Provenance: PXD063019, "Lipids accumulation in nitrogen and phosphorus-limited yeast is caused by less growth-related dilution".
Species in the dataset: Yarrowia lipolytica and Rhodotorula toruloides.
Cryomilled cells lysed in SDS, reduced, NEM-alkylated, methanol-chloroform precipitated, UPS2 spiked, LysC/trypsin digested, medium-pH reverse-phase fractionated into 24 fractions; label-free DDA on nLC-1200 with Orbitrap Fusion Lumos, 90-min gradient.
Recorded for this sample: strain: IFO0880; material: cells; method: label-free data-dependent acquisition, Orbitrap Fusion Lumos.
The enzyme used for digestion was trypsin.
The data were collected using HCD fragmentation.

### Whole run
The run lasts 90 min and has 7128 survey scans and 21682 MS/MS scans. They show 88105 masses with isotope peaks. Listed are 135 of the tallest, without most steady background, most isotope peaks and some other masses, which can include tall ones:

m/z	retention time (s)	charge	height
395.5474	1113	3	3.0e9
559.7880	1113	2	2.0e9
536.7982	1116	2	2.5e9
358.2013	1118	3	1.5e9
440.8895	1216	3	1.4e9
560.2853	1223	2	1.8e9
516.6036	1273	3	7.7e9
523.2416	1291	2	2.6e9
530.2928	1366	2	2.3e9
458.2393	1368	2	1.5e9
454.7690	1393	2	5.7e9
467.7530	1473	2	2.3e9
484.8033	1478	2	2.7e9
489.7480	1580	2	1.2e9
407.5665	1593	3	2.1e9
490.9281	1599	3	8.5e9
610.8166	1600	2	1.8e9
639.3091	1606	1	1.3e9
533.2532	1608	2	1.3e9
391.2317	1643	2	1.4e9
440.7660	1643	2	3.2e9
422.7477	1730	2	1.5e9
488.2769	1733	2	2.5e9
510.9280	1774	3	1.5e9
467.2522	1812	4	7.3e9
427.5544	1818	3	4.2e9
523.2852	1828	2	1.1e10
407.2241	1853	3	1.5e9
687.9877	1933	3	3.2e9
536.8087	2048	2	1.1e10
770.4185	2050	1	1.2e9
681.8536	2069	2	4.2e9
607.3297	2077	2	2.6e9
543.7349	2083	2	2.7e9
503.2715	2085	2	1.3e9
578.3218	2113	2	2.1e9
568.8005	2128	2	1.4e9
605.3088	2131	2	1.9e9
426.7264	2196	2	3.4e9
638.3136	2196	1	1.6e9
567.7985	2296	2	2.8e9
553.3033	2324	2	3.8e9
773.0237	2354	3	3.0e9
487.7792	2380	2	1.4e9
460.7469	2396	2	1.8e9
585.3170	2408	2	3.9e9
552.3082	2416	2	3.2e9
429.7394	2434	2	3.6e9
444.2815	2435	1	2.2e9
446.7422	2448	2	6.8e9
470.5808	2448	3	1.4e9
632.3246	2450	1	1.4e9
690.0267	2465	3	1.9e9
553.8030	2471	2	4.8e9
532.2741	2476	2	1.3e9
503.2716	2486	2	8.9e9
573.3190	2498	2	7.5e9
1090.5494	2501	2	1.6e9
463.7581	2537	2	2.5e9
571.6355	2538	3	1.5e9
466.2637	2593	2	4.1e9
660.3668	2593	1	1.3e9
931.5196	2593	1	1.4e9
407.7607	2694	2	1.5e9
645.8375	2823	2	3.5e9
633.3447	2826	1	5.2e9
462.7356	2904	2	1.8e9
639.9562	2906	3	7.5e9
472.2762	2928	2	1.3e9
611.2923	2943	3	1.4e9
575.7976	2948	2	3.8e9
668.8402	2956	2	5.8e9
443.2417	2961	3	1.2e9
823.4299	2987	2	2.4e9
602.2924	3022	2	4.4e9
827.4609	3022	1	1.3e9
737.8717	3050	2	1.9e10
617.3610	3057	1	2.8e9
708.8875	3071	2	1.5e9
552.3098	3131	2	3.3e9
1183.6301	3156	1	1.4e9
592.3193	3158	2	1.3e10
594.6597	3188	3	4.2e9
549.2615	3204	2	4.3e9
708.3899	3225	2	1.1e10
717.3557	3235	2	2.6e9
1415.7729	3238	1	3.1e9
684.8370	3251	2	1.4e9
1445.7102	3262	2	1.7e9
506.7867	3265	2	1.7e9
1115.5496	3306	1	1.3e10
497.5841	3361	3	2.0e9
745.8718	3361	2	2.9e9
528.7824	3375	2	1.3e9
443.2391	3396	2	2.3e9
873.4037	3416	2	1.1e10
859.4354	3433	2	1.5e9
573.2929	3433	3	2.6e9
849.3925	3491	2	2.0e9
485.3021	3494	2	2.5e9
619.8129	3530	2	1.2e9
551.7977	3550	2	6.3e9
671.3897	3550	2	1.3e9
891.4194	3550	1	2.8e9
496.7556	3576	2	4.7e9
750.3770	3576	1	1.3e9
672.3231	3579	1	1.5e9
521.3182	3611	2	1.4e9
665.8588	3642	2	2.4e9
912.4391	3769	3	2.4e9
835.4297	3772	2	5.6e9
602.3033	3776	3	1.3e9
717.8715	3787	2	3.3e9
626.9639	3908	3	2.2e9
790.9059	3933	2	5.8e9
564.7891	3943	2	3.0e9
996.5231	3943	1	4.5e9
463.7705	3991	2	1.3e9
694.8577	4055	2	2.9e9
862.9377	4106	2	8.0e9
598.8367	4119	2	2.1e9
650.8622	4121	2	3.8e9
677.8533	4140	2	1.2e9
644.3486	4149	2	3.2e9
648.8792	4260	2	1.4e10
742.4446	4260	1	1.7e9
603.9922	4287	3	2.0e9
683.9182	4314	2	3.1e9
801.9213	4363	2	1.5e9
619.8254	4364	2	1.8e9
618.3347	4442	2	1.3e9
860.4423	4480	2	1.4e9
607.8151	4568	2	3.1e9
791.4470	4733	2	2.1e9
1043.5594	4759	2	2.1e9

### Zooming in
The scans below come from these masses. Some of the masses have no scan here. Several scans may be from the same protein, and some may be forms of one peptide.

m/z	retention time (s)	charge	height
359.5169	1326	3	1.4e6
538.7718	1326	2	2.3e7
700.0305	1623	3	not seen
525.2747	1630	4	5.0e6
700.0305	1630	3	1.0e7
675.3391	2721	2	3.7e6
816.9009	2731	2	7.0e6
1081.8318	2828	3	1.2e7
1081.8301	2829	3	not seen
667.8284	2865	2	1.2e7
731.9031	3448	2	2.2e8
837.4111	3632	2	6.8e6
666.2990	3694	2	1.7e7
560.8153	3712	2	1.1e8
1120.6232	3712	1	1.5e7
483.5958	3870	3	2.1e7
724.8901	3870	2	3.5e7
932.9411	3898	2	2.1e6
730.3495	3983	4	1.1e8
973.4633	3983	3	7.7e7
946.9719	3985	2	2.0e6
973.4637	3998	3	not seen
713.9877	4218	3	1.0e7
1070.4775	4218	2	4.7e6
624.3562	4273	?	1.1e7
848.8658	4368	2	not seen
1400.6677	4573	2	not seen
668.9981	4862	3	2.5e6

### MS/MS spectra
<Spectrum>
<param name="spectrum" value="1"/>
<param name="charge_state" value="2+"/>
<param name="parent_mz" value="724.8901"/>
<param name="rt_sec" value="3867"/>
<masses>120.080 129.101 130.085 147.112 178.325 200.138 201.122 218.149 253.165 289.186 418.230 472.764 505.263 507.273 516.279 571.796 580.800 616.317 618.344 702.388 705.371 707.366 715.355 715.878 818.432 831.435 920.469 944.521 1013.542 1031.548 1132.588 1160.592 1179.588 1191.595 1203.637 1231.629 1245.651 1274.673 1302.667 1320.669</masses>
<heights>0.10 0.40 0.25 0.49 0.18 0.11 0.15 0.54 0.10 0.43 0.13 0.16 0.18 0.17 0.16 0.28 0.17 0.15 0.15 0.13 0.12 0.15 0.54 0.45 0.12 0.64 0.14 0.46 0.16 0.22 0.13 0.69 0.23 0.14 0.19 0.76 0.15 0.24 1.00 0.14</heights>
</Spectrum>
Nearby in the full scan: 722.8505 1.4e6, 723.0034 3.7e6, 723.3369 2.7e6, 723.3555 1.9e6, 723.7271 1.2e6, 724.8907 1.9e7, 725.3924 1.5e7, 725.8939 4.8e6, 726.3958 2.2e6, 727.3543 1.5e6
Match: LRDVFAELSEAAK (prob. 99%)
Peak assignments:
1302.67  b12
1231.63  b11
1160.59  b10
831.44  b7
218.15  y2
147.11  y1
944.52  b8
715.88  precursor-H2O++
289.19  y3
129.10  y1-H2O
571.80  b10-H2O++
130.09  y1-NH3
1274.67  a12
1179.59  y11
1031.55  b9
1203.64  a11
505.26  y5
507.27  b9-H2O++
580.80  b10++
472.76  b8++
1013.54  b9-H2O
516.28  b9++
201.12  y2-NH3
618.34  y6
616.32  b11++
702.39  b6
418.23  y4
818.43  y8
200.14  y2-H2O
120.08  F immonium
253.17  b2-NH3

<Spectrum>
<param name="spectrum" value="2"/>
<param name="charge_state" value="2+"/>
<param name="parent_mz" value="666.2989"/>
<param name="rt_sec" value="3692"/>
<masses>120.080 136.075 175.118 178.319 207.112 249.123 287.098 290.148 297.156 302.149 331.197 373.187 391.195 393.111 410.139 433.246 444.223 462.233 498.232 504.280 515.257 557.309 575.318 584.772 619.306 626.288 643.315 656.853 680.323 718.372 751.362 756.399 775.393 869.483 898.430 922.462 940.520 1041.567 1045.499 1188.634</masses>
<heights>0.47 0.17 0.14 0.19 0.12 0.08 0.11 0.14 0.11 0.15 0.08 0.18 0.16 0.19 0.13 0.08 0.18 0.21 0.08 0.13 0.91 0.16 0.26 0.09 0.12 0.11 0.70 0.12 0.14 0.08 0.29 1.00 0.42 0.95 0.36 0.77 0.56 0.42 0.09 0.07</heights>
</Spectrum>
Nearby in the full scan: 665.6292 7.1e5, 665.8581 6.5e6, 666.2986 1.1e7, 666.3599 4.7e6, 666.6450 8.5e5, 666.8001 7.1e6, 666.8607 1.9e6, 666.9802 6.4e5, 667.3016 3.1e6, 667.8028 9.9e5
Match: GNDFFAAGEFEK (prob. 75%)
Peak assignments:
120.08  F immonium
898.43  y8
751.36  y7
680.32  y6
287.10  b3
1045.50  y9

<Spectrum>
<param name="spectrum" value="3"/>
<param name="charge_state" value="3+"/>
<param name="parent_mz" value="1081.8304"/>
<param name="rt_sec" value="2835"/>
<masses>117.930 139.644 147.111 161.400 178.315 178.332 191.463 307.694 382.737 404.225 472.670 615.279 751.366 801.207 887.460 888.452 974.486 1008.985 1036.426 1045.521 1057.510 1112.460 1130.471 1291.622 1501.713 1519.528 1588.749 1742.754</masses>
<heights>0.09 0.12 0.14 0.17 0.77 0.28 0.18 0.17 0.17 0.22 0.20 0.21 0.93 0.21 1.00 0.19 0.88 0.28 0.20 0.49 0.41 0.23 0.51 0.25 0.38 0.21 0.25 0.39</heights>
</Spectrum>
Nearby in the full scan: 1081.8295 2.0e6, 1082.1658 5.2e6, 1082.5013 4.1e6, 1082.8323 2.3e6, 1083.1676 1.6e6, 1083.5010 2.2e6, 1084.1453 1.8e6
Match: EASSSAEPYHAPPPAYSPSGSQASPSLADAASR (prob. 90%)
Peak assignments:
887.46  y9
751.37  y16++
974.49  y10
1130.47  b11
1045.52  y11
1057.51  y22++
1742.75  b17
1501.71  y16
1008.99  y21++
1588.75  y17
1291.62  y26++
1112.46  b11-H2O
404.23  y4

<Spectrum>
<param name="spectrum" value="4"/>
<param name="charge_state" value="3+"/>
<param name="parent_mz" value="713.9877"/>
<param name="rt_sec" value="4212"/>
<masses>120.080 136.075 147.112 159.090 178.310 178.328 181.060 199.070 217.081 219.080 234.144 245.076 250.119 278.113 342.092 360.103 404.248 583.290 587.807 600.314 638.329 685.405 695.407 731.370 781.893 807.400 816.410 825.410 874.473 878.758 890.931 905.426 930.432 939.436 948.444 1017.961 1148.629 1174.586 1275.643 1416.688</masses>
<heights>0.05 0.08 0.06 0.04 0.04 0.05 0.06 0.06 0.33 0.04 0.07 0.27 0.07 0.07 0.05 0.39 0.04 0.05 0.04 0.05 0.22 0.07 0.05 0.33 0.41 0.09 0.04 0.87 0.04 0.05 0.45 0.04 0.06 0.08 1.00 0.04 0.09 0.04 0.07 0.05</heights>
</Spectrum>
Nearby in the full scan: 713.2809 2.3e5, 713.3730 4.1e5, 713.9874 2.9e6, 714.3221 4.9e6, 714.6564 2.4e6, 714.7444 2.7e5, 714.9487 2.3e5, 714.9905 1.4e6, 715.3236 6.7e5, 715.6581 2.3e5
Match: DEDMSTWTEEQLRDAVSK (prob. 99%)
Peak assignments:
948.44  y16++
825.41  y14++
890.93  y15++
781.89  y13++
360.10  b3
731.37  y12++
217.08  a2
245.08  b2
638.33  y11++
939.44  y16-H2O++
1275.64  y11
234.14  y2
147.11  y1
342.09  b3-H2O
816.41  y14-H2O++
587.81  y10++
1174.59  y10
159.09  W immonium
219.08  int. MS
404.25  y4

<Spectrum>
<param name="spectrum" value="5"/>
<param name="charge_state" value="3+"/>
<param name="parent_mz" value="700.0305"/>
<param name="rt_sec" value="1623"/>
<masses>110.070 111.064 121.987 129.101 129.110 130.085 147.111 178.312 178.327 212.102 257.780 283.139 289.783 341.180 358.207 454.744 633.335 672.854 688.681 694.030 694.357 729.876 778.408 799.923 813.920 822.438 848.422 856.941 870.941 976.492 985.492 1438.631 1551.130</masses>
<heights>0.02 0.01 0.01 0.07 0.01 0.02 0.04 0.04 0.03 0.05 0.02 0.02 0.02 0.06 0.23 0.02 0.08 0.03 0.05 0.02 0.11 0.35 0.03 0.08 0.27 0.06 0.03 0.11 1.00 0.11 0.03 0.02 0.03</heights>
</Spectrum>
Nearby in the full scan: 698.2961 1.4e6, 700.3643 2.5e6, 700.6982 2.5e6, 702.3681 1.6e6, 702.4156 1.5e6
Match: AESYRRPTQLAANPANPNK (prob. 90%)
Peak assignments:
870.94  b16++
729.88  b13++
813.92  b15++
358.21  y3
694.36  precursor-NH3+++
976.49  b18++
633.34  y17+++
129.10  y1-H2O
341.18  y3-NH3
212.10  int. NP
147.11  y1
672.85  b12++
778.41  b14++
283.14  int. ANP
694.03  precursor-H2O+++
130.09  y1-NH3

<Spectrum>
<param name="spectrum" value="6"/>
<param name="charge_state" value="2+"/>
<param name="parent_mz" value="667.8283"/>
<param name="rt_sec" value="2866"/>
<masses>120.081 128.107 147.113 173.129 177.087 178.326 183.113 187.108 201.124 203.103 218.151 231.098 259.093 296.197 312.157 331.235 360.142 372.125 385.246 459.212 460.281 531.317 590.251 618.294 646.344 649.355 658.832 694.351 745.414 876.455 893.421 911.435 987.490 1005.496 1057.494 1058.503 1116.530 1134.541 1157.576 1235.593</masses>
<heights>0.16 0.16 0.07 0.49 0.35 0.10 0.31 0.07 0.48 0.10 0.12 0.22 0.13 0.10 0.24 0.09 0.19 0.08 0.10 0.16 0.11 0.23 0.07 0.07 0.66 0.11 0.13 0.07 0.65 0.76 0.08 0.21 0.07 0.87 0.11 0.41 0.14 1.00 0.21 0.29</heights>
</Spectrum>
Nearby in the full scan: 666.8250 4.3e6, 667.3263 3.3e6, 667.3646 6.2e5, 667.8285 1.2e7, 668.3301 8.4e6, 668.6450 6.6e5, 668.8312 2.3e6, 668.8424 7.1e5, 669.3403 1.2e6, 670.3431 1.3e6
Match: VTEEMVDAELAK (prob. 99%)
Peak assignments:
1134.54  y10
1005.50  y9
876.46  y8
646.34  y6
745.41  y7
173.13  a2
201.12  b2
183.11  b2-H2O
1235.59  y11
312.16  b3-H2O
531.32  y5
231.10  int. TE
360.14  int. TEE
459.21  b4
1116.53  y10-H2O
259.09  int. EE
658.83  precursor-H2O++
218.15  y2
460.28  y4
203.10  int. TE-CO
331.24  y3
987.49  y9-H2O
147.11  y1
618.29  y11++
590.25  b5

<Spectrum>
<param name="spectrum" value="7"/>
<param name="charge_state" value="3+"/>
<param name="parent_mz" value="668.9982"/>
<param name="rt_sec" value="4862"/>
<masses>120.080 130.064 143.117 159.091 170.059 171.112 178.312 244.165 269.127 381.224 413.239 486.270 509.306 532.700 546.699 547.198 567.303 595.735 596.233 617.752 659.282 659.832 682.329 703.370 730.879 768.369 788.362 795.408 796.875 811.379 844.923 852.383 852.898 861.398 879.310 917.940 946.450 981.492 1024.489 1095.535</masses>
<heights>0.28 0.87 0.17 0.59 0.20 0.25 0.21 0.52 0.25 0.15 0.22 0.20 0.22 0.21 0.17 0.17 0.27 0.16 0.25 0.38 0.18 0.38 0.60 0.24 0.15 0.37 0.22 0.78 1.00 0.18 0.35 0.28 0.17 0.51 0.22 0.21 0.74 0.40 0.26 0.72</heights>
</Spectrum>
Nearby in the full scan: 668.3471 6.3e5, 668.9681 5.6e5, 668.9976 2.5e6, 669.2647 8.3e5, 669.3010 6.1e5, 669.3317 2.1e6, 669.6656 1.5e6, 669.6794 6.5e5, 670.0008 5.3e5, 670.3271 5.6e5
Match: IGLEGPDEVNWLDWHPK (prob. 99%)
Peak assignments:
796.88  y13++
795.41  y6
946.45  y16++
1095.54  y8
159.09  W immonium
244.17  y2
861.40  y14++
981.49  y7
768.37  y12++
852.38  y14-H2O++
1024.49  b10
171.11  b2
413.24  b4
788.36  y13-NH3++
917.94  y15++
811.38  b8
143.12  a2
381.22  y3

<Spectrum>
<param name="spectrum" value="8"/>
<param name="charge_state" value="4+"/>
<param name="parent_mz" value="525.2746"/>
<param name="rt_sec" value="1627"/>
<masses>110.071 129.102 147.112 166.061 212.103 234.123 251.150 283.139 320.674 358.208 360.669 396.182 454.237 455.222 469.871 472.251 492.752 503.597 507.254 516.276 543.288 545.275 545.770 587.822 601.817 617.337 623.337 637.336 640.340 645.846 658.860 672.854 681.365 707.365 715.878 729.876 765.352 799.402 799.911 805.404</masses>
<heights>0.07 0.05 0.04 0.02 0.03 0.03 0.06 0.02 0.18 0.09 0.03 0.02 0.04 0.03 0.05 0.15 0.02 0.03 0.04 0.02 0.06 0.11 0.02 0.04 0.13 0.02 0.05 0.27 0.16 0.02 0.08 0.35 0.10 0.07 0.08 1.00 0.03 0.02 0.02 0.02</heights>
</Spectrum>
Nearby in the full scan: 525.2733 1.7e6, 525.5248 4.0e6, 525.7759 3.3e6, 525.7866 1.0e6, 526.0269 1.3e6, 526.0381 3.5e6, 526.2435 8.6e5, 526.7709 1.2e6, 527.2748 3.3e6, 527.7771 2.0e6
Same neutral mass as scan 5, at another charge and at about the same time. The peaks in common include scan 5's b12++, b13++, y1 and y3.
Match: AESYRRPTQLAANPANPNK (prob. 99%)
Peak assignments:
729.88  b13++
672.85  b12++
637.34  b11++
320.67  y6++
640.34  y6
472.25  y4
601.82  b10++
545.28  b9++
358.21  y3
543.29  y5
129.10  y1-H2O
147.11  y1
454.24  y4-H2O
212.10  int. NP
455.22  y4-NH3
283.14  int. ANP
805.40  b15-NH3++

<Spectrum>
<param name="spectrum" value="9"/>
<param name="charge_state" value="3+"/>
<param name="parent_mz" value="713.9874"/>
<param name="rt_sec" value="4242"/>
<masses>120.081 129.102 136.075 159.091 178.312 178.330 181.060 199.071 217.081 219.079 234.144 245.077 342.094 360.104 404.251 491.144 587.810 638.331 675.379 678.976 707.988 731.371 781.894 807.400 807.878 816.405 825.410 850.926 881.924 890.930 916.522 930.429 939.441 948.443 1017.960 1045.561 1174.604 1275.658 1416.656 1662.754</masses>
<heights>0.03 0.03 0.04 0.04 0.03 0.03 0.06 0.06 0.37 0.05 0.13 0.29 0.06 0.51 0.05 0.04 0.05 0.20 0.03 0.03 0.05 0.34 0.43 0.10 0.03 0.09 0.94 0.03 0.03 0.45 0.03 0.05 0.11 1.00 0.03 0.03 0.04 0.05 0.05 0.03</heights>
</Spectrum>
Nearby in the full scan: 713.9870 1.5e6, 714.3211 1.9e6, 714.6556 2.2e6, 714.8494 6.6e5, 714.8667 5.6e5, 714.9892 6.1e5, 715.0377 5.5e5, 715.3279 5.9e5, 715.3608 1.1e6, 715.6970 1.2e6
The same precursor as scan 4 and at about the same time. The peaks in common include scan 4's y10++, y11, y11++, y12++, y13++, y14++, y15++ and y16++.
Match: DEDMSTWTEEQLRDAVSK (prob. 99%)
Peak assignments:
948.44  y16++
825.41  y14++
360.10  b3
890.93  y15++
781.89  y13++
217.08  a2
731.37  y12++
245.08  b2
638.33  y11++
234.14  y2
939.44  y16-H2O++
816.41  y14-H2O++
342.09  b3-H2O
1275.66  y11
219.08  int. MS
404.25  y4
707.99  precursor-H2O+++
587.81  y10++
1174.60  y10
491.14  b4
159.09  W immonium
129.10  y1-H2O
1045.56  y9
881.92  y15-H2O++
916.52  y8
675.38  y6

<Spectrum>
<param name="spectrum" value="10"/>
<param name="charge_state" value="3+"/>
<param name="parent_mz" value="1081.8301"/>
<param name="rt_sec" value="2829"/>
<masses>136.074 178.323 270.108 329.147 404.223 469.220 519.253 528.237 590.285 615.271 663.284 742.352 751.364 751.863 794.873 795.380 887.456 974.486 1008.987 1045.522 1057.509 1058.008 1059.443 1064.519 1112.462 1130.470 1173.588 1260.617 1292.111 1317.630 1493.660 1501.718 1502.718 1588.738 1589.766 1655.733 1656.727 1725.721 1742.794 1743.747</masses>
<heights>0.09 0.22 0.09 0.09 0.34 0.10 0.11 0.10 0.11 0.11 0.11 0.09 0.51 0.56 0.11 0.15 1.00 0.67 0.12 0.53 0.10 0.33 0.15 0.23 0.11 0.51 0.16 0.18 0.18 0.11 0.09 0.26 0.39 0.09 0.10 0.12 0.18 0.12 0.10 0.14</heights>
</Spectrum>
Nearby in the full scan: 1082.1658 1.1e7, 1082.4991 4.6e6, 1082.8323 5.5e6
Same precursor as scan 3 and at about the same time. Recurring here: that scan's y9, y10, y11, y16, y16++, y17, y21++ and y22++.
Match: EASSSAEPYHAPPPAYSPSGSQASPSLADAASR (prob. 90%)
Peak assignments:
887.46  y9
974.49  y10
751.86  y16++ 13C
1045.52  y11
1130.47  b11
751.36  y16++
1502.72  y16 13C
404.22  y4
1501.72  y16
1260.62  y13
1656.73  b16 13C
1173.59  y12
1059.44  b10
795.38  y17++ 13C
1655.73  b16
1008.99  y21++
590.29  y6
1112.46  b11-H2O
1317.63  y14
794.87  y17++
519.25  y5
469.22  int. PYHA
528.24  int. PSGSQA
1057.51  y22++
136.07  Y immonium
1588.74  y17
329.15  int. SPSG
270.11  b3-H2O
742.35  y16-H2O++

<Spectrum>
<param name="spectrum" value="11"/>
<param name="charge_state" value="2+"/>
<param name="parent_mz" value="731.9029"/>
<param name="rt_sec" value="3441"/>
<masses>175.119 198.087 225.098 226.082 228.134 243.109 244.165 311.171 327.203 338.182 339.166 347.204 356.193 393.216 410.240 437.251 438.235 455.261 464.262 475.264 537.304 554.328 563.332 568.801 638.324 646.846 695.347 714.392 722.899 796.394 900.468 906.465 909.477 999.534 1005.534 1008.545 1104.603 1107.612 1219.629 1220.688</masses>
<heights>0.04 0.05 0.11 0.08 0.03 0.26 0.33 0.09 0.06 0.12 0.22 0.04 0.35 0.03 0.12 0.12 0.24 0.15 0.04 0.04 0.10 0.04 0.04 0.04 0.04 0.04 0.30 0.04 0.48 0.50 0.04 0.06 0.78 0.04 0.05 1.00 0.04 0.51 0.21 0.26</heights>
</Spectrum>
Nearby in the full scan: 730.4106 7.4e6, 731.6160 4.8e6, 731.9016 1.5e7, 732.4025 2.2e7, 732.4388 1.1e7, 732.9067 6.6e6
Match: QNLVVLTGYQATR (prob. 99%)
Peak assignments:
1008.55  y9
909.48  y8
1107.61  y10
796.39  y7
722.90  precursor-H2O++
356.19  b3
695.35  y6
243.11  b2
1220.69  y11
438.24  b4-NH3
339.17  b3-NH3
455.26  b4
338.18  b3-H2O
437.25  b4-H2O
225.10  b2-H2O
537.30  b5-NH3
226.08  b2-NH3
327.20  int. NLV
554.33  b5
175.12  y1
475.26  y4
638.32  y5
347.20  y3
228.13  int. NL

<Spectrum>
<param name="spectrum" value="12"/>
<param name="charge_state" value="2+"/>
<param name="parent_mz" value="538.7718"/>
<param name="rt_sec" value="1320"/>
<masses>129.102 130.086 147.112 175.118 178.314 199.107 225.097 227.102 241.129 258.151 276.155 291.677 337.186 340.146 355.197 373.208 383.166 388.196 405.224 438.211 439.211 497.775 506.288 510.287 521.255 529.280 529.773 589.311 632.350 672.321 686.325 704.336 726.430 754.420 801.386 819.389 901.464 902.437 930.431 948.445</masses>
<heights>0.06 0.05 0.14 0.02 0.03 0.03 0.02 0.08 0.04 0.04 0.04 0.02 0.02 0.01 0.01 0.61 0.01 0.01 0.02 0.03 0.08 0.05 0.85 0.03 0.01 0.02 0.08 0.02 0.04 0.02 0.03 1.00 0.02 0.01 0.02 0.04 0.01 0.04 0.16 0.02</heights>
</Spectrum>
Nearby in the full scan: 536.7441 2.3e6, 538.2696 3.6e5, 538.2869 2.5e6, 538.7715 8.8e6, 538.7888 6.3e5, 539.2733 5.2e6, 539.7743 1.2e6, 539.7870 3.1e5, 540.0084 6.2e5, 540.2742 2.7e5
Match: TRFPSDPEK (prob. 99%)
Peak assignments:
704.34  b6
373.21  y3
930.43  b8
147.11  y1
227.10  int. PE
129.10  y1-H2O
130.09  y1-NH3
276.16  y2
902.44  a8
241.13  b2-NH3
819.39  y7
199.11  int. PE-CO
686.33  b6-H2O
801.39  b7
672.32  y6
405.22  b3
589.31  b5
355.20  y3-H2O
388.20  b3-NH3

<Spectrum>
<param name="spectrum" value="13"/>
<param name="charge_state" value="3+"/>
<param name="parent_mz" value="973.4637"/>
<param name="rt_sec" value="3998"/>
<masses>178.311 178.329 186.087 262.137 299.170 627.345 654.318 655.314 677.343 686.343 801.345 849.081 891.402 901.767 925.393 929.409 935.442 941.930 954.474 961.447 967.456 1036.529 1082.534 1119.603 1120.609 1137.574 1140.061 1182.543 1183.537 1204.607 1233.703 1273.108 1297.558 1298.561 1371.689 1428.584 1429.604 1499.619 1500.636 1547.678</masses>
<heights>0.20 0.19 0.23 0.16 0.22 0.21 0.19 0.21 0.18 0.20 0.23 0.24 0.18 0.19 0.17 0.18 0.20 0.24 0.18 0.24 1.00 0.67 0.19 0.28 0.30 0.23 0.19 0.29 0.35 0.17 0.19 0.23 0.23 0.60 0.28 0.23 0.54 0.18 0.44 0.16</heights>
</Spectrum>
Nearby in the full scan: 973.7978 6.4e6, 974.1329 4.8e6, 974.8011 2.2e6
Match: NTGTHEDAVTSLSFSPHTPTFLTGSADK (prob. 90%)
Peak assignments:
967.46  precursor-H2O+++
1036.53  y10
1371.69  y13
941.93  b18++
1273.11  y24++
1137.57  y11
686.34  y13++
935.44  y27+++
901.77  y26+++
1140.06  y22++
1082.53  y21++
891.40  b17++
677.34  y13-H2O++
925.39  b9
1547.68  b15
262.14  y2

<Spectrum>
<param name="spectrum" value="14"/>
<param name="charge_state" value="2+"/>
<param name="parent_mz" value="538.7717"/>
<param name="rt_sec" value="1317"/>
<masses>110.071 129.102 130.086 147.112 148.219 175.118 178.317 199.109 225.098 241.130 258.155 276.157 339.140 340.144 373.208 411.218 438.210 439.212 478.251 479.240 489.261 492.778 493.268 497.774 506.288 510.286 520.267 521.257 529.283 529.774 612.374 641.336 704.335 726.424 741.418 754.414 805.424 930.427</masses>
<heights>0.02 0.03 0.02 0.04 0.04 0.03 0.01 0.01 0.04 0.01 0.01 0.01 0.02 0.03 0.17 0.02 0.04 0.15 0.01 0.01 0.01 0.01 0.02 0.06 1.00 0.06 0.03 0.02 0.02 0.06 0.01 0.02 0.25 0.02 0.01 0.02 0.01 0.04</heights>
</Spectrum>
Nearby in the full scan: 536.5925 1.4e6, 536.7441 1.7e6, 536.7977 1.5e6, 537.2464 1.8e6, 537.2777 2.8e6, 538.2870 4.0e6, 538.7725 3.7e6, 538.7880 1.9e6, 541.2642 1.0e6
The same precursor as scan 12 and at about the same time. Recurring here: scan 12's b6, b8, y1, y2 and y3.
Match: TRFPSDPEK (prob. 95%)
Peak assignments:
704.34  b6
373.21  y3
930.43  b8
147.11  y1
129.10  y1-H2O
130.09  y1-NH3
241.13  b2-NH3
479.24  y8-H2O++
258.16  b2
276.16  y2

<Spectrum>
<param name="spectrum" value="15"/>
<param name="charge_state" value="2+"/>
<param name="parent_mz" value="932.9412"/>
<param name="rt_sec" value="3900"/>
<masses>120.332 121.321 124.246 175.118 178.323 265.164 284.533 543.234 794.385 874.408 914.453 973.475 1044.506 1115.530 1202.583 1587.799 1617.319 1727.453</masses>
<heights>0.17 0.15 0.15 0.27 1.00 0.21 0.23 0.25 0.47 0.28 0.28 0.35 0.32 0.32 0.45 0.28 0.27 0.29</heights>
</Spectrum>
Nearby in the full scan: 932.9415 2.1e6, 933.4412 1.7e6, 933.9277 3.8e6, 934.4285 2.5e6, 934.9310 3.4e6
Match: VGSGFDVSAAVYGSQTYR picked at isotope +1 (prob. 90%)
Peak assignments:
1202.58  y11
973.48  y8
1044.51  y9
1115.53  y10
874.41  y7
175.12  y1

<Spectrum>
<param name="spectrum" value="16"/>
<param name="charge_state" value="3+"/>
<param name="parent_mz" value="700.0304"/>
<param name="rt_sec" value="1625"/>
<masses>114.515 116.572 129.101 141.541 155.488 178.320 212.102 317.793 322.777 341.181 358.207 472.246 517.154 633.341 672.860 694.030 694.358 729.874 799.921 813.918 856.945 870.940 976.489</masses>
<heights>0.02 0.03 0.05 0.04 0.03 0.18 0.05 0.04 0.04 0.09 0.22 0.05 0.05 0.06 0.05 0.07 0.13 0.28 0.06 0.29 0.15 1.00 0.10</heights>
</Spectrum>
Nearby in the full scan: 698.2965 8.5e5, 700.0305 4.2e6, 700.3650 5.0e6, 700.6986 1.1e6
The same neutral mass as scan 8, in a different charge state and at about the same time. The peaks in common include scan 8's b13++, y3 and y4.
Match: AESYRRPTQLAANPANPNK (prob. 90%)
Peak assignments:
870.94  b16++
813.92  b15++
729.87  b13++
358.21  y3
694.36  precursor-NH3+++
976.49  b18++
341.18  y3-NH3
694.03  precursor-H2O+++
129.10  y1-H2O
472.25  y4
212.10  int. NP

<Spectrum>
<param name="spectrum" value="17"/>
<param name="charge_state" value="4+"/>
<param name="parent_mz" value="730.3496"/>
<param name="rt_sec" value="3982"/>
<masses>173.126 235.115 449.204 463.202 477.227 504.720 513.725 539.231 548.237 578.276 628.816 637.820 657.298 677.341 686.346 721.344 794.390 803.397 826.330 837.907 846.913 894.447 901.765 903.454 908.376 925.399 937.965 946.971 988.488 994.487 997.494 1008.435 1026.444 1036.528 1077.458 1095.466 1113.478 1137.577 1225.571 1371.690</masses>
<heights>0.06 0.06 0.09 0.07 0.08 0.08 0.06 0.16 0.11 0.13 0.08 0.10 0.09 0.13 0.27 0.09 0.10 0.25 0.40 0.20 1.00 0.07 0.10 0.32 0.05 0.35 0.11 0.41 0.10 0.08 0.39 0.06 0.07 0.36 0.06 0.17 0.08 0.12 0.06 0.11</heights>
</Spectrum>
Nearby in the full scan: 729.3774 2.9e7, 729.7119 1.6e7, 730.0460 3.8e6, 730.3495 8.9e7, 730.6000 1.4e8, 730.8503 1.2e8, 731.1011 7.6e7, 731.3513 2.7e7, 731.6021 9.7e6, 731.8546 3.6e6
The same neutral mass as scan 13, at another charge and at about the same time. Shared peaks include scan 13's b9, y10, y11, y13, y13++ and y26+++.
Match: NTGTHEDAVTSLSFSPHTPTFLTGSADK (prob. 90%)
Peak assignments:
846.91  y16++
946.97  y18++
826.33  b8
997.49  y19++
1036.53  y10
925.40  b9
903.45  y17++
686.35  y13++
803.40  y15++
837.91  y16-H2O++
1095.47  b11-H2O
677.34  y13-H2O++
578.28  y6
1137.58  y11
937.97  y18-H2O++
1371.69  y13
548.24  b11-H2O++
901.77  y26+++
988.49  y19-H2O++
794.39  y15-H2O++
637.82  y12++
721.34  y14-NH3++
657.30  b13++
504.72  b10-H2O++
477.23  y5
628.82  y12-H2O++
1113.48  b11
1026.44  b10
894.45  y17-H2O++
463.20  b9++
1008.44  b10-H2O
513.73  b10++
908.38  b9-NH3

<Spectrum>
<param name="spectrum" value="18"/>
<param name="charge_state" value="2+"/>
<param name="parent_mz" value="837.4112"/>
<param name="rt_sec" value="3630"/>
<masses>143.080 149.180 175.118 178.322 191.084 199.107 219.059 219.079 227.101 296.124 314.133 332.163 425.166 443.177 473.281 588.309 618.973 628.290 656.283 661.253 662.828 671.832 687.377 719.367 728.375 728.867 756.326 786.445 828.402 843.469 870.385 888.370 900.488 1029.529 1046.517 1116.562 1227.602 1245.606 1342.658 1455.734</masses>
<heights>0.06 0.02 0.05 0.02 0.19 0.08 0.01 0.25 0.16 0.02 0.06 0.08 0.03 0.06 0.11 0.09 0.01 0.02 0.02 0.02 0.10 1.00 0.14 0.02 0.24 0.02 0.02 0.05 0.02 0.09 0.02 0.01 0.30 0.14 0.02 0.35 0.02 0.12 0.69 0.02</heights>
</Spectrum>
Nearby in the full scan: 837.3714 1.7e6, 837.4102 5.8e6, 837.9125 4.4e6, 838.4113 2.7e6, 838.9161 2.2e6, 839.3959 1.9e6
Match: SMLPESEGGVVDNALR (prob. 99%)
Peak assignments:
671.83  y13++
1342.66  y13
1116.56  y11
900.49  y9
219.08  b2
728.38  y14++
191.08  a2
227.10  int. PE
687.38  y6
1029.53  y10
1245.61  y12
473.28  y4
662.83  y13-H2O++
843.47  y8
588.31  y5
199.11  int. PE-CO
332.16  b3
443.18  int. PESE
314.13  int. PES
786.45  y7
175.12  y1
719.37  y14-H2O++
1227.60  y12-H2O
828.40  precursor-H2O++
756.33  b7-H2O
296.12  int. PES-H2O
1455.73  y14
888.37  b9

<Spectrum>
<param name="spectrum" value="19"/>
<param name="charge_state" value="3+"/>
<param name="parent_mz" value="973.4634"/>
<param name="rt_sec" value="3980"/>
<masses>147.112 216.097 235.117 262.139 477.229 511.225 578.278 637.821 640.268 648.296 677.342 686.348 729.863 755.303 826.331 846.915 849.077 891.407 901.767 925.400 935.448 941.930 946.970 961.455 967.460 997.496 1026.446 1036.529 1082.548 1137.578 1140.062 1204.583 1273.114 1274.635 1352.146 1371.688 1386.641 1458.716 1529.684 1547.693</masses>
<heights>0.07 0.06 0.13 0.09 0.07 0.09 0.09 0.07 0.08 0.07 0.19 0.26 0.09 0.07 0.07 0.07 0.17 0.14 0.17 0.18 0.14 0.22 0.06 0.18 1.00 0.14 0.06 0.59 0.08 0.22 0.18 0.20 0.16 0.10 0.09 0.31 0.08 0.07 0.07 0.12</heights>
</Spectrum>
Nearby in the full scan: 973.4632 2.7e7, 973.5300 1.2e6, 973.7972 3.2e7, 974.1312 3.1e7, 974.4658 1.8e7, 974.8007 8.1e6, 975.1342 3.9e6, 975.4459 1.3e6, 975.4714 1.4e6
The same precursor as scan 13 and at about the same time. The peaks in common include scan 13's y11, y13, y13++, y21++, y22++, y24++, y26+++ and y27+++.
Match: NTGTHEDAVTSLSFSPHTPTFLTGSADK (prob. 99%)
Peak assignments:
967.46  precursor-H2O+++
1036.53  y10
1371.69  y13
686.35  y13++
1137.58  y11
941.93  b18++
1204.58  y23++
677.34  y13-H2O++
925.40  b9
1140.06  y22++
901.77  y26+++
1273.11  y24++
935.45  y27+++
997.50  y19++
891.41  b17++
235.12  int. PH
1547.69  b15
1274.64  y12
729.86  y14++
1352.15  y26++
578.28  y6
511.23  b5
262.14  y2
1386.64  b27++
640.27  b6
1082.55  y21++
1529.68  b15-H2O
1458.72  y14
826.33  b8
477.23  y5
846.92  y16++
648.30  b13-H2O++
637.82  y12++
147.11  y1
1026.45  b10
946.97  y18++
216.10  b2

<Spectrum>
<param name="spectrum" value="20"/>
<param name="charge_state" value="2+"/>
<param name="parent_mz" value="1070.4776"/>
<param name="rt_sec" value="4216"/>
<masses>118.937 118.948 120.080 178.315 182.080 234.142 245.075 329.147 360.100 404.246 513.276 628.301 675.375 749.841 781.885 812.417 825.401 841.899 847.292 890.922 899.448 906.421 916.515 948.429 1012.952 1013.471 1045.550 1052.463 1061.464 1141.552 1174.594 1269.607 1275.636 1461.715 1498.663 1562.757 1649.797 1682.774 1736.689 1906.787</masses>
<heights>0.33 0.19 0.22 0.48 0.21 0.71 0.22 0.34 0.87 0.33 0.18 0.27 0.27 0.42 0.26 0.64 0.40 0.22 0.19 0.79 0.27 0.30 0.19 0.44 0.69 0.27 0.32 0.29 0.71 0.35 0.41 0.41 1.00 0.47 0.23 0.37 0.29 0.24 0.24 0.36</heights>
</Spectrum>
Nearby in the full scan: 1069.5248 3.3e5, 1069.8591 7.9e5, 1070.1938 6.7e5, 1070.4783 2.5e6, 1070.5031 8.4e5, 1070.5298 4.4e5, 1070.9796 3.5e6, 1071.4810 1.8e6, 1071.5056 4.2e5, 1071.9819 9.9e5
The same neutral mass as scan 9, in a different charge state and at about the same time. Recurring here: scan 9's y8, y9, y10, y11, y13++, y14++, y15++ and y16++.
Match: DEDMSTWTEEQLRDAVSK (prob. 99%)
Peak assignments:
1275.64  y11
360.10  b3
890.92  y15++
234.14  y2
1061.46  precursor-H2O++
1012.95  y17++
1461.72  y12
948.43  y16++
1174.59  y10
825.40  y14++
1562.76  y13
1906.79  b16
404.25  y4
1045.55  y9
1649.80  y14
675.38  y6
781.89  y13++
1736.69  b14
245.08  b2
916.52  y8
847.29  b7-H2O
513.28  int. QLRD

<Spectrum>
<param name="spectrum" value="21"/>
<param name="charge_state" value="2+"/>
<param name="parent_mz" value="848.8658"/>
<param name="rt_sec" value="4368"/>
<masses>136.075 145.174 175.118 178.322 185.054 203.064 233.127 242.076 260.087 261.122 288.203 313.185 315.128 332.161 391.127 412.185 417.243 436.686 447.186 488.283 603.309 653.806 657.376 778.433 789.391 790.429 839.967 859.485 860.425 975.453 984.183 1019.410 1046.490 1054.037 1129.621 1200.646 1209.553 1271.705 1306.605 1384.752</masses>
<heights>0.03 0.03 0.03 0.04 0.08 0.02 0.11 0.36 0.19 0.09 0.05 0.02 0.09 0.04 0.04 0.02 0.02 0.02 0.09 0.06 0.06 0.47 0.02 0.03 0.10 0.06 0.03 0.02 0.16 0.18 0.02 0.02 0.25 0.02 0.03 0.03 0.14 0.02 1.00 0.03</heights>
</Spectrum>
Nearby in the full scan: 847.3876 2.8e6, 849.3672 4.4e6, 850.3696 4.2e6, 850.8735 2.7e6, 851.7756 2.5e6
Match: DSGMPYADAWDAELR (prob. 99%)
Peak assignments:
1306.61  y11
653.81  y11++
242.08  b3-H2O
1046.49  y9
260.09  b3
975.45  y8
860.43  y7
1209.55  y10
233.13  int. PY-CO
789.39  y6
261.12  int. PY
447.19  int. PYAD
185.05  b2-H2O
488.28  y4
603.31  y5
288.20  y2
391.13  b4
332.16  int. PYA
136.08  Y immonium
175.12  y1
417.24  y3
203.06  b2

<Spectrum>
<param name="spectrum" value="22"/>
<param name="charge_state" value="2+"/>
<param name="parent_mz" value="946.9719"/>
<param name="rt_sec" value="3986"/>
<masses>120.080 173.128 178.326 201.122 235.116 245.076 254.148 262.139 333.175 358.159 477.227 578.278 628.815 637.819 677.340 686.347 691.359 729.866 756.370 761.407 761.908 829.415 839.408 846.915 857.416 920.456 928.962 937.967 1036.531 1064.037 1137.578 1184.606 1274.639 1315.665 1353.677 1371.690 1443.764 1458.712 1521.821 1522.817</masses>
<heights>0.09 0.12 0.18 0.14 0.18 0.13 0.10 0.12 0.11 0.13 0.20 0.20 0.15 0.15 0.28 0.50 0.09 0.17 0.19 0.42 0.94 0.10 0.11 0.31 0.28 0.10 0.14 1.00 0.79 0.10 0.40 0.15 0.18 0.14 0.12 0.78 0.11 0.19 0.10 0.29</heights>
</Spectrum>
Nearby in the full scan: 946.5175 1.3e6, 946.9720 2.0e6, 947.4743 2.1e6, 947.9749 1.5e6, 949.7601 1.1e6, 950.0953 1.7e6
Compared with scan 19, this peptide measures about 1025.44 Da lighter. Recurring here: scan 19's y11, y12, y12++, y13, y13++, y14, y14++ and y16++.
Match: SLSFSPHTPTFLTGSADK (prob. 99%)
Peak assignments:
937.97  precursor-H2O++
1036.53  y10
1371.69  y13
686.35  y13++
1137.58  y11
846.92  y16++
677.34  y13-H2O++
857.42  b8
578.28  y6
477.23  y5
1458.71  y14
756.37  b7
1274.64  y12
235.12  int. PH
729.87  y14++
637.82  y12++
628.82  y12-H2O++
1315.67  b12
201.12  b2
262.14  y2
173.13  a2
1353.68  y13-H2O
839.41  b8-H2O
333.18  y3
829.42  a8
691.36  y7
120.08  F immonium

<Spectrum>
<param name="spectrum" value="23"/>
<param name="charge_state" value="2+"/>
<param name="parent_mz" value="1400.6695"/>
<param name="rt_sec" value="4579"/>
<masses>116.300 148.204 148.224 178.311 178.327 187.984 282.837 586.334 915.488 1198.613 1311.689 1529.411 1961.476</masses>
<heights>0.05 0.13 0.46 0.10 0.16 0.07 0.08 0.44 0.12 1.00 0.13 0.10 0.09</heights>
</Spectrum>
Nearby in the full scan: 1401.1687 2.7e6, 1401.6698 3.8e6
Match: EVLSIMEGSGNDEQLPGEDLTPQSVR (prob. 60%)
Peak assignments:
1198.61  y11
586.33  y5
1311.69  y12
915.49  y8

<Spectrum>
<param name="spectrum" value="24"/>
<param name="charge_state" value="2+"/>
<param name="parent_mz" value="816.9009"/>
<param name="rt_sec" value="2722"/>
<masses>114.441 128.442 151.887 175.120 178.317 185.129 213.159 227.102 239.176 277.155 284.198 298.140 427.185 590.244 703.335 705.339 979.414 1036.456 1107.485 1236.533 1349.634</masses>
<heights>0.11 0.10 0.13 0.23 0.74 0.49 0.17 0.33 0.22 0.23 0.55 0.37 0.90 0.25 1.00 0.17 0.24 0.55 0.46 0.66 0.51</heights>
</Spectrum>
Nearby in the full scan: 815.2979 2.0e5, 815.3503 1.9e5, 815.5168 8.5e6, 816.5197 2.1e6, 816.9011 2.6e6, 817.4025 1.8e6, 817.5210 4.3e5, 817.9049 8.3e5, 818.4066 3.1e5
Match: IAVIEAGSTGDEVEDK (prob. 90%)
Peak assignments:
1236.53  y12
1036.46  y10
284.20  b3
185.13  b2
1107.49  y11
979.41  y9

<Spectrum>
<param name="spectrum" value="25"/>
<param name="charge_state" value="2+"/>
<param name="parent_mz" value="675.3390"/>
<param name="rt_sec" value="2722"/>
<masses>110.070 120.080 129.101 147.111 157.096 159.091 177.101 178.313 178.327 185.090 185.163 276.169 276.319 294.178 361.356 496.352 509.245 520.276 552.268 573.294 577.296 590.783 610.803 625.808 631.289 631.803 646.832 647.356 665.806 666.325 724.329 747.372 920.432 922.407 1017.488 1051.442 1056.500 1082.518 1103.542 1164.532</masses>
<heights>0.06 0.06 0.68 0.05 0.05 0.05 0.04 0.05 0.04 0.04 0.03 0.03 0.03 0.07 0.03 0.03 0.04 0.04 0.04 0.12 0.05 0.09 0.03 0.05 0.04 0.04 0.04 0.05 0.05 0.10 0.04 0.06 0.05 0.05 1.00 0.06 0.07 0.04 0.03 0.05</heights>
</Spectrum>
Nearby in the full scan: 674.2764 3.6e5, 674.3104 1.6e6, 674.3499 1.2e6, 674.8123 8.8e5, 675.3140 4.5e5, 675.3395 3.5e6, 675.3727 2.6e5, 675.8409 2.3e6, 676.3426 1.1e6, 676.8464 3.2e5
Match: GFKPEDVGPEFK (prob. 99%)
Peak assignments:
1017.49  y9
129.10  y1-H2O
573.29  y10++
666.33  precursor-H2O++
294.18  y2
1056.50  b10
120.08  F immonium
157.10  int. VG
577.30  y5
147.11  y1
920.43  y8
509.25  y9++
520.28  y4
177.10  a2
646.83  y11++
276.17  y2-H2O

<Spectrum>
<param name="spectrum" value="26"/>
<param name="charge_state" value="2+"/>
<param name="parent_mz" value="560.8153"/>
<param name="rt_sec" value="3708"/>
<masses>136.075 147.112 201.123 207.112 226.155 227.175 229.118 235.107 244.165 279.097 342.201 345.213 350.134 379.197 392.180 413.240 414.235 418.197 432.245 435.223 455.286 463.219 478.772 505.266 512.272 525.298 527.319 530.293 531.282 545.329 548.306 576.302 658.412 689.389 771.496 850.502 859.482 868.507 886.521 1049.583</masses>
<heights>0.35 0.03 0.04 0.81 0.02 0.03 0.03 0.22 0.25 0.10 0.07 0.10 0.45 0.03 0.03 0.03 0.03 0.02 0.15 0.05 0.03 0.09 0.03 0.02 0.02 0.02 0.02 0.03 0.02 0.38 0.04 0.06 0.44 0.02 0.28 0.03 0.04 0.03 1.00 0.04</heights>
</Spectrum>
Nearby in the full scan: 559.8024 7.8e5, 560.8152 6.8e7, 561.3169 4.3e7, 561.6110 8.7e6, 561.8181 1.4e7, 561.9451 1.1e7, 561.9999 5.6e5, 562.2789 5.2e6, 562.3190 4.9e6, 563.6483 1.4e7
Match: AYDLLLSTPK (prob. 99%)
Peak assignments:
886.52  y8
207.11  a2
350.13  b3
658.41  y6
545.33  y5
136.08  Y immonium
771.50  y7
244.17  y2
235.11  b2
432.25  y4
345.21  y3
279.10  int. YD
463.22  b4
342.20  int. DLL
576.30  b5
435.22  a4
201.12  int. LS
1049.58  y9
548.31  a5
414.24  y4-H2O
868.51  y8-H2O
392.18  int. YDL
229.12  int. DL
455.29  int. DLLL
227.18  int. LL
147.11  y1
226.16  y2-H2O
525.30  y9++
527.32  y5-H2O
689.39  b6
505.27  int. YDLL

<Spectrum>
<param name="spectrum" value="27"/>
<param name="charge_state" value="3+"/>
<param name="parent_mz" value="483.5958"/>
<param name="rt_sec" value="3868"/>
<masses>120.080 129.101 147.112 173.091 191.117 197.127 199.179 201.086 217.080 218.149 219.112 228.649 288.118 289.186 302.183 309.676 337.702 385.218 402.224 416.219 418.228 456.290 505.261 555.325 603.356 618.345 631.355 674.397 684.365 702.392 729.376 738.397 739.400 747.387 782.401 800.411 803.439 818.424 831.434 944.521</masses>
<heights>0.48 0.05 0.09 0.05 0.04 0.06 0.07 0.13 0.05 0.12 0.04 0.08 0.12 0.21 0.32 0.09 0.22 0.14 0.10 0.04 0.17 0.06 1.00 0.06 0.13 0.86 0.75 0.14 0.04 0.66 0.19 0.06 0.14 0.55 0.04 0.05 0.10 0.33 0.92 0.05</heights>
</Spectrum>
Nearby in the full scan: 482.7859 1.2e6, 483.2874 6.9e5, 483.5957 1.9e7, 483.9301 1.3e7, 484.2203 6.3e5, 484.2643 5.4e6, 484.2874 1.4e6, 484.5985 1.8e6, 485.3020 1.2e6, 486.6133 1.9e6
The same neutral mass as scan 1, at another charge and at about the same time. The peaks in common include scan 1's b8, y1, y2, y3, y4, y5, y6 and y8.
Match: LRDVFAELSEAAK (prob. 99%)
Peak assignments:
505.26  y5
831.43  b7
618.35  y6
631.36  b5
702.39  b6
747.39  y7
120.08  F immonium
818.42  y8
289.19  y3
729.38  y7-H2O
418.23  y4
674.40  a6
385.22  b3
201.09  int. AE
603.36  a5
288.12  int. SEA
218.15  y2
803.44  a7
309.68  y6++
147.11  y1
217.08  int. SE
173.09  int. AE-CO
129.10  y1-H2O
800.41  y8-H2O
944.52  b8
416.22  b7++
191.12  int. FA-CO
219.11  int. FA

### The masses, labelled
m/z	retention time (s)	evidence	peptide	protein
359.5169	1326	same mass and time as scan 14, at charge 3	TRFPSDPEK	RHTO0S02e00628g1_1 (A0A061AFL4)
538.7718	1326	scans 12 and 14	TRFPSDPEK	RHTO0S02e00628g1_1 (A0A061AFL4)
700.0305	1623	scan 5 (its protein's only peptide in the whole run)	AESYRRPTQLAANPANPNK	RNA polymerase Rpc34 subunit-domain containing protein (A0A0K3CGR5) (rests on one peptide)
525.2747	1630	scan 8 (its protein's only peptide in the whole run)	AESYRRPTQLAANPANPNK	RNA polymerase Rpc34 subunit-domain containing protein (A0A0K3CGR5) (rests on one peptide)
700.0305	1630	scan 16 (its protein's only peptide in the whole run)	AESYRRPTQLAANPANPNK	RNA polymerase Rpc34 subunit-domain containing protein (A0A0K3CGR5) (rests on one peptide)
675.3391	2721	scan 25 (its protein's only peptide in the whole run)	GFKPEDVGPEFK	Glutathione-S-transferase (A0A2T0A4G8) (rests on one peptide)
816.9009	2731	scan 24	IAVIEAGSTGDEVEDK	GMC oxidoreductase (A0A0K3CVN5)
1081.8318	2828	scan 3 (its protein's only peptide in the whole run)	EASSSAEPYHAPPPAYSPSGSQASPSLADAASR	alcohol dehydrogenase (A0A0K3CGK2) (rests on one peptide)
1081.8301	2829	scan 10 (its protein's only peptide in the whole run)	EASSSAEPYHAPPPAYSPSGSQASPSLADAASR	alcohol dehydrogenase (A0A0K3CGK2) (rests on one peptide)
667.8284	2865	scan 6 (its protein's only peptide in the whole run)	VTEEMVDAELAK	Salivary gland secretion 1 (A0A2S9ZXW8) (rests on one peptide)
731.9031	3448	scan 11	QNLVVLTGYQATR	GMC oxidoreductase (A0A0K3CVN5)
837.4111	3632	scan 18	SMLPESEGGVVDNALR	GMC oxidoreductase (A0A0K3CVN5)
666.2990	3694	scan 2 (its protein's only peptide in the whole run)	GNDFFAAGEFEK (uncertain)	Proteophosphoglycan ppg4 (A0A0K3CLM4), if the peptide is right (rests on one peptide)
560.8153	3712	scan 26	AYDLLLSTPK	GMC oxidoreductase (A0A0K3CVN5)
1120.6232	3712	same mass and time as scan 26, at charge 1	AYDLLLSTPK	GMC oxidoreductase (A0A0K3CVN5)
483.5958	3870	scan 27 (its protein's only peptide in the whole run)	LRDVFAELSEAAK	Phosphomevalonate kinase (A0A0K3C7I9) (rests on one peptide)
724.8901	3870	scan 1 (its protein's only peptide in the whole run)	LRDVFAELSEAAK	Phosphomevalonate kinase (A0A0K3C7I9) (rests on one peptide)
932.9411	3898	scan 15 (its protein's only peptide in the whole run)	VGSGFDVSAAVYGSQTYR picked at isotope +1	Phosphomevalonate kinase (A0A0K3C7I9) (rests on one peptide)
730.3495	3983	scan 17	NTGTHEDAVTSLSFSPHTPTFLTGSADK	RHTO0S01e03708g1_1 (A0A061ALL8)
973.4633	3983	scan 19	NTGTHEDAVTSLSFSPHTPTFLTGSADK	RHTO0S01e03708g1_1 (A0A061ALL8)
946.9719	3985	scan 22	SLSFSPHTPTFLTGSADK	RHTO0S01e03708g1_1 (A0A061ALL8)
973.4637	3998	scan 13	NTGTHEDAVTSLSFSPHTPTFLTGSADK	RHTO0S01e03708g1_1 (A0A061ALL8)
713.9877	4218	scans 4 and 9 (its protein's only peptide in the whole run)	DEDMSTWTEEQLRDAVSK	C3H1-type domain-containing protein (A0A2T0AIR5) (rests on one peptide)
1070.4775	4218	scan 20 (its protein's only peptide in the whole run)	DEDMSTWTEEQLRDAVSK	C3H1-type domain-containing protein (A0A2T0AIR5) (rests on one peptide)
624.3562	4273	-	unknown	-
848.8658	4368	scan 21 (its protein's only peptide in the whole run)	DSGMPYADAWDAELR	Uncharacterized protein (A0A2T0ADS7) (rests on one peptide)
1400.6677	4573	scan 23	EVLSIMEGSGNDEQLPGEDLTPQSVR (uncertain)	RHTO0S02e00628g1_1 (A0A061AFL4), if the peptide is right
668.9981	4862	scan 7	IGLEGPDEVNWLDWHPK	RHTO0S01e03708g1_1 (A0A061ALL8)

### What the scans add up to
- Scans 1, 15 and 27: 2 peptides of Phosphomevalonate kinase (FGENESH: predicted gene_1.296, A0A0K3C7I9). These scans cover residues 213-230 and 331-343 of its 501 residues.
- Scans 7, 13, 17, 19 and 22: 3 peptides of RHTO0S01e03708g1_1 (RHTO0S_01e03708g, A0A061ALL8). These scans cover residues 181-197 and 366-393 of its 443 residues.
- Scans 11, 18, 24 and 26: 4 peptides of GMC oxidoreductase (FGENESH: predicted gene_17.90, A0A0K3CVN5). These scans cover residues 78-93, 276-288, 589-604 and 638-647 of its 715 residues.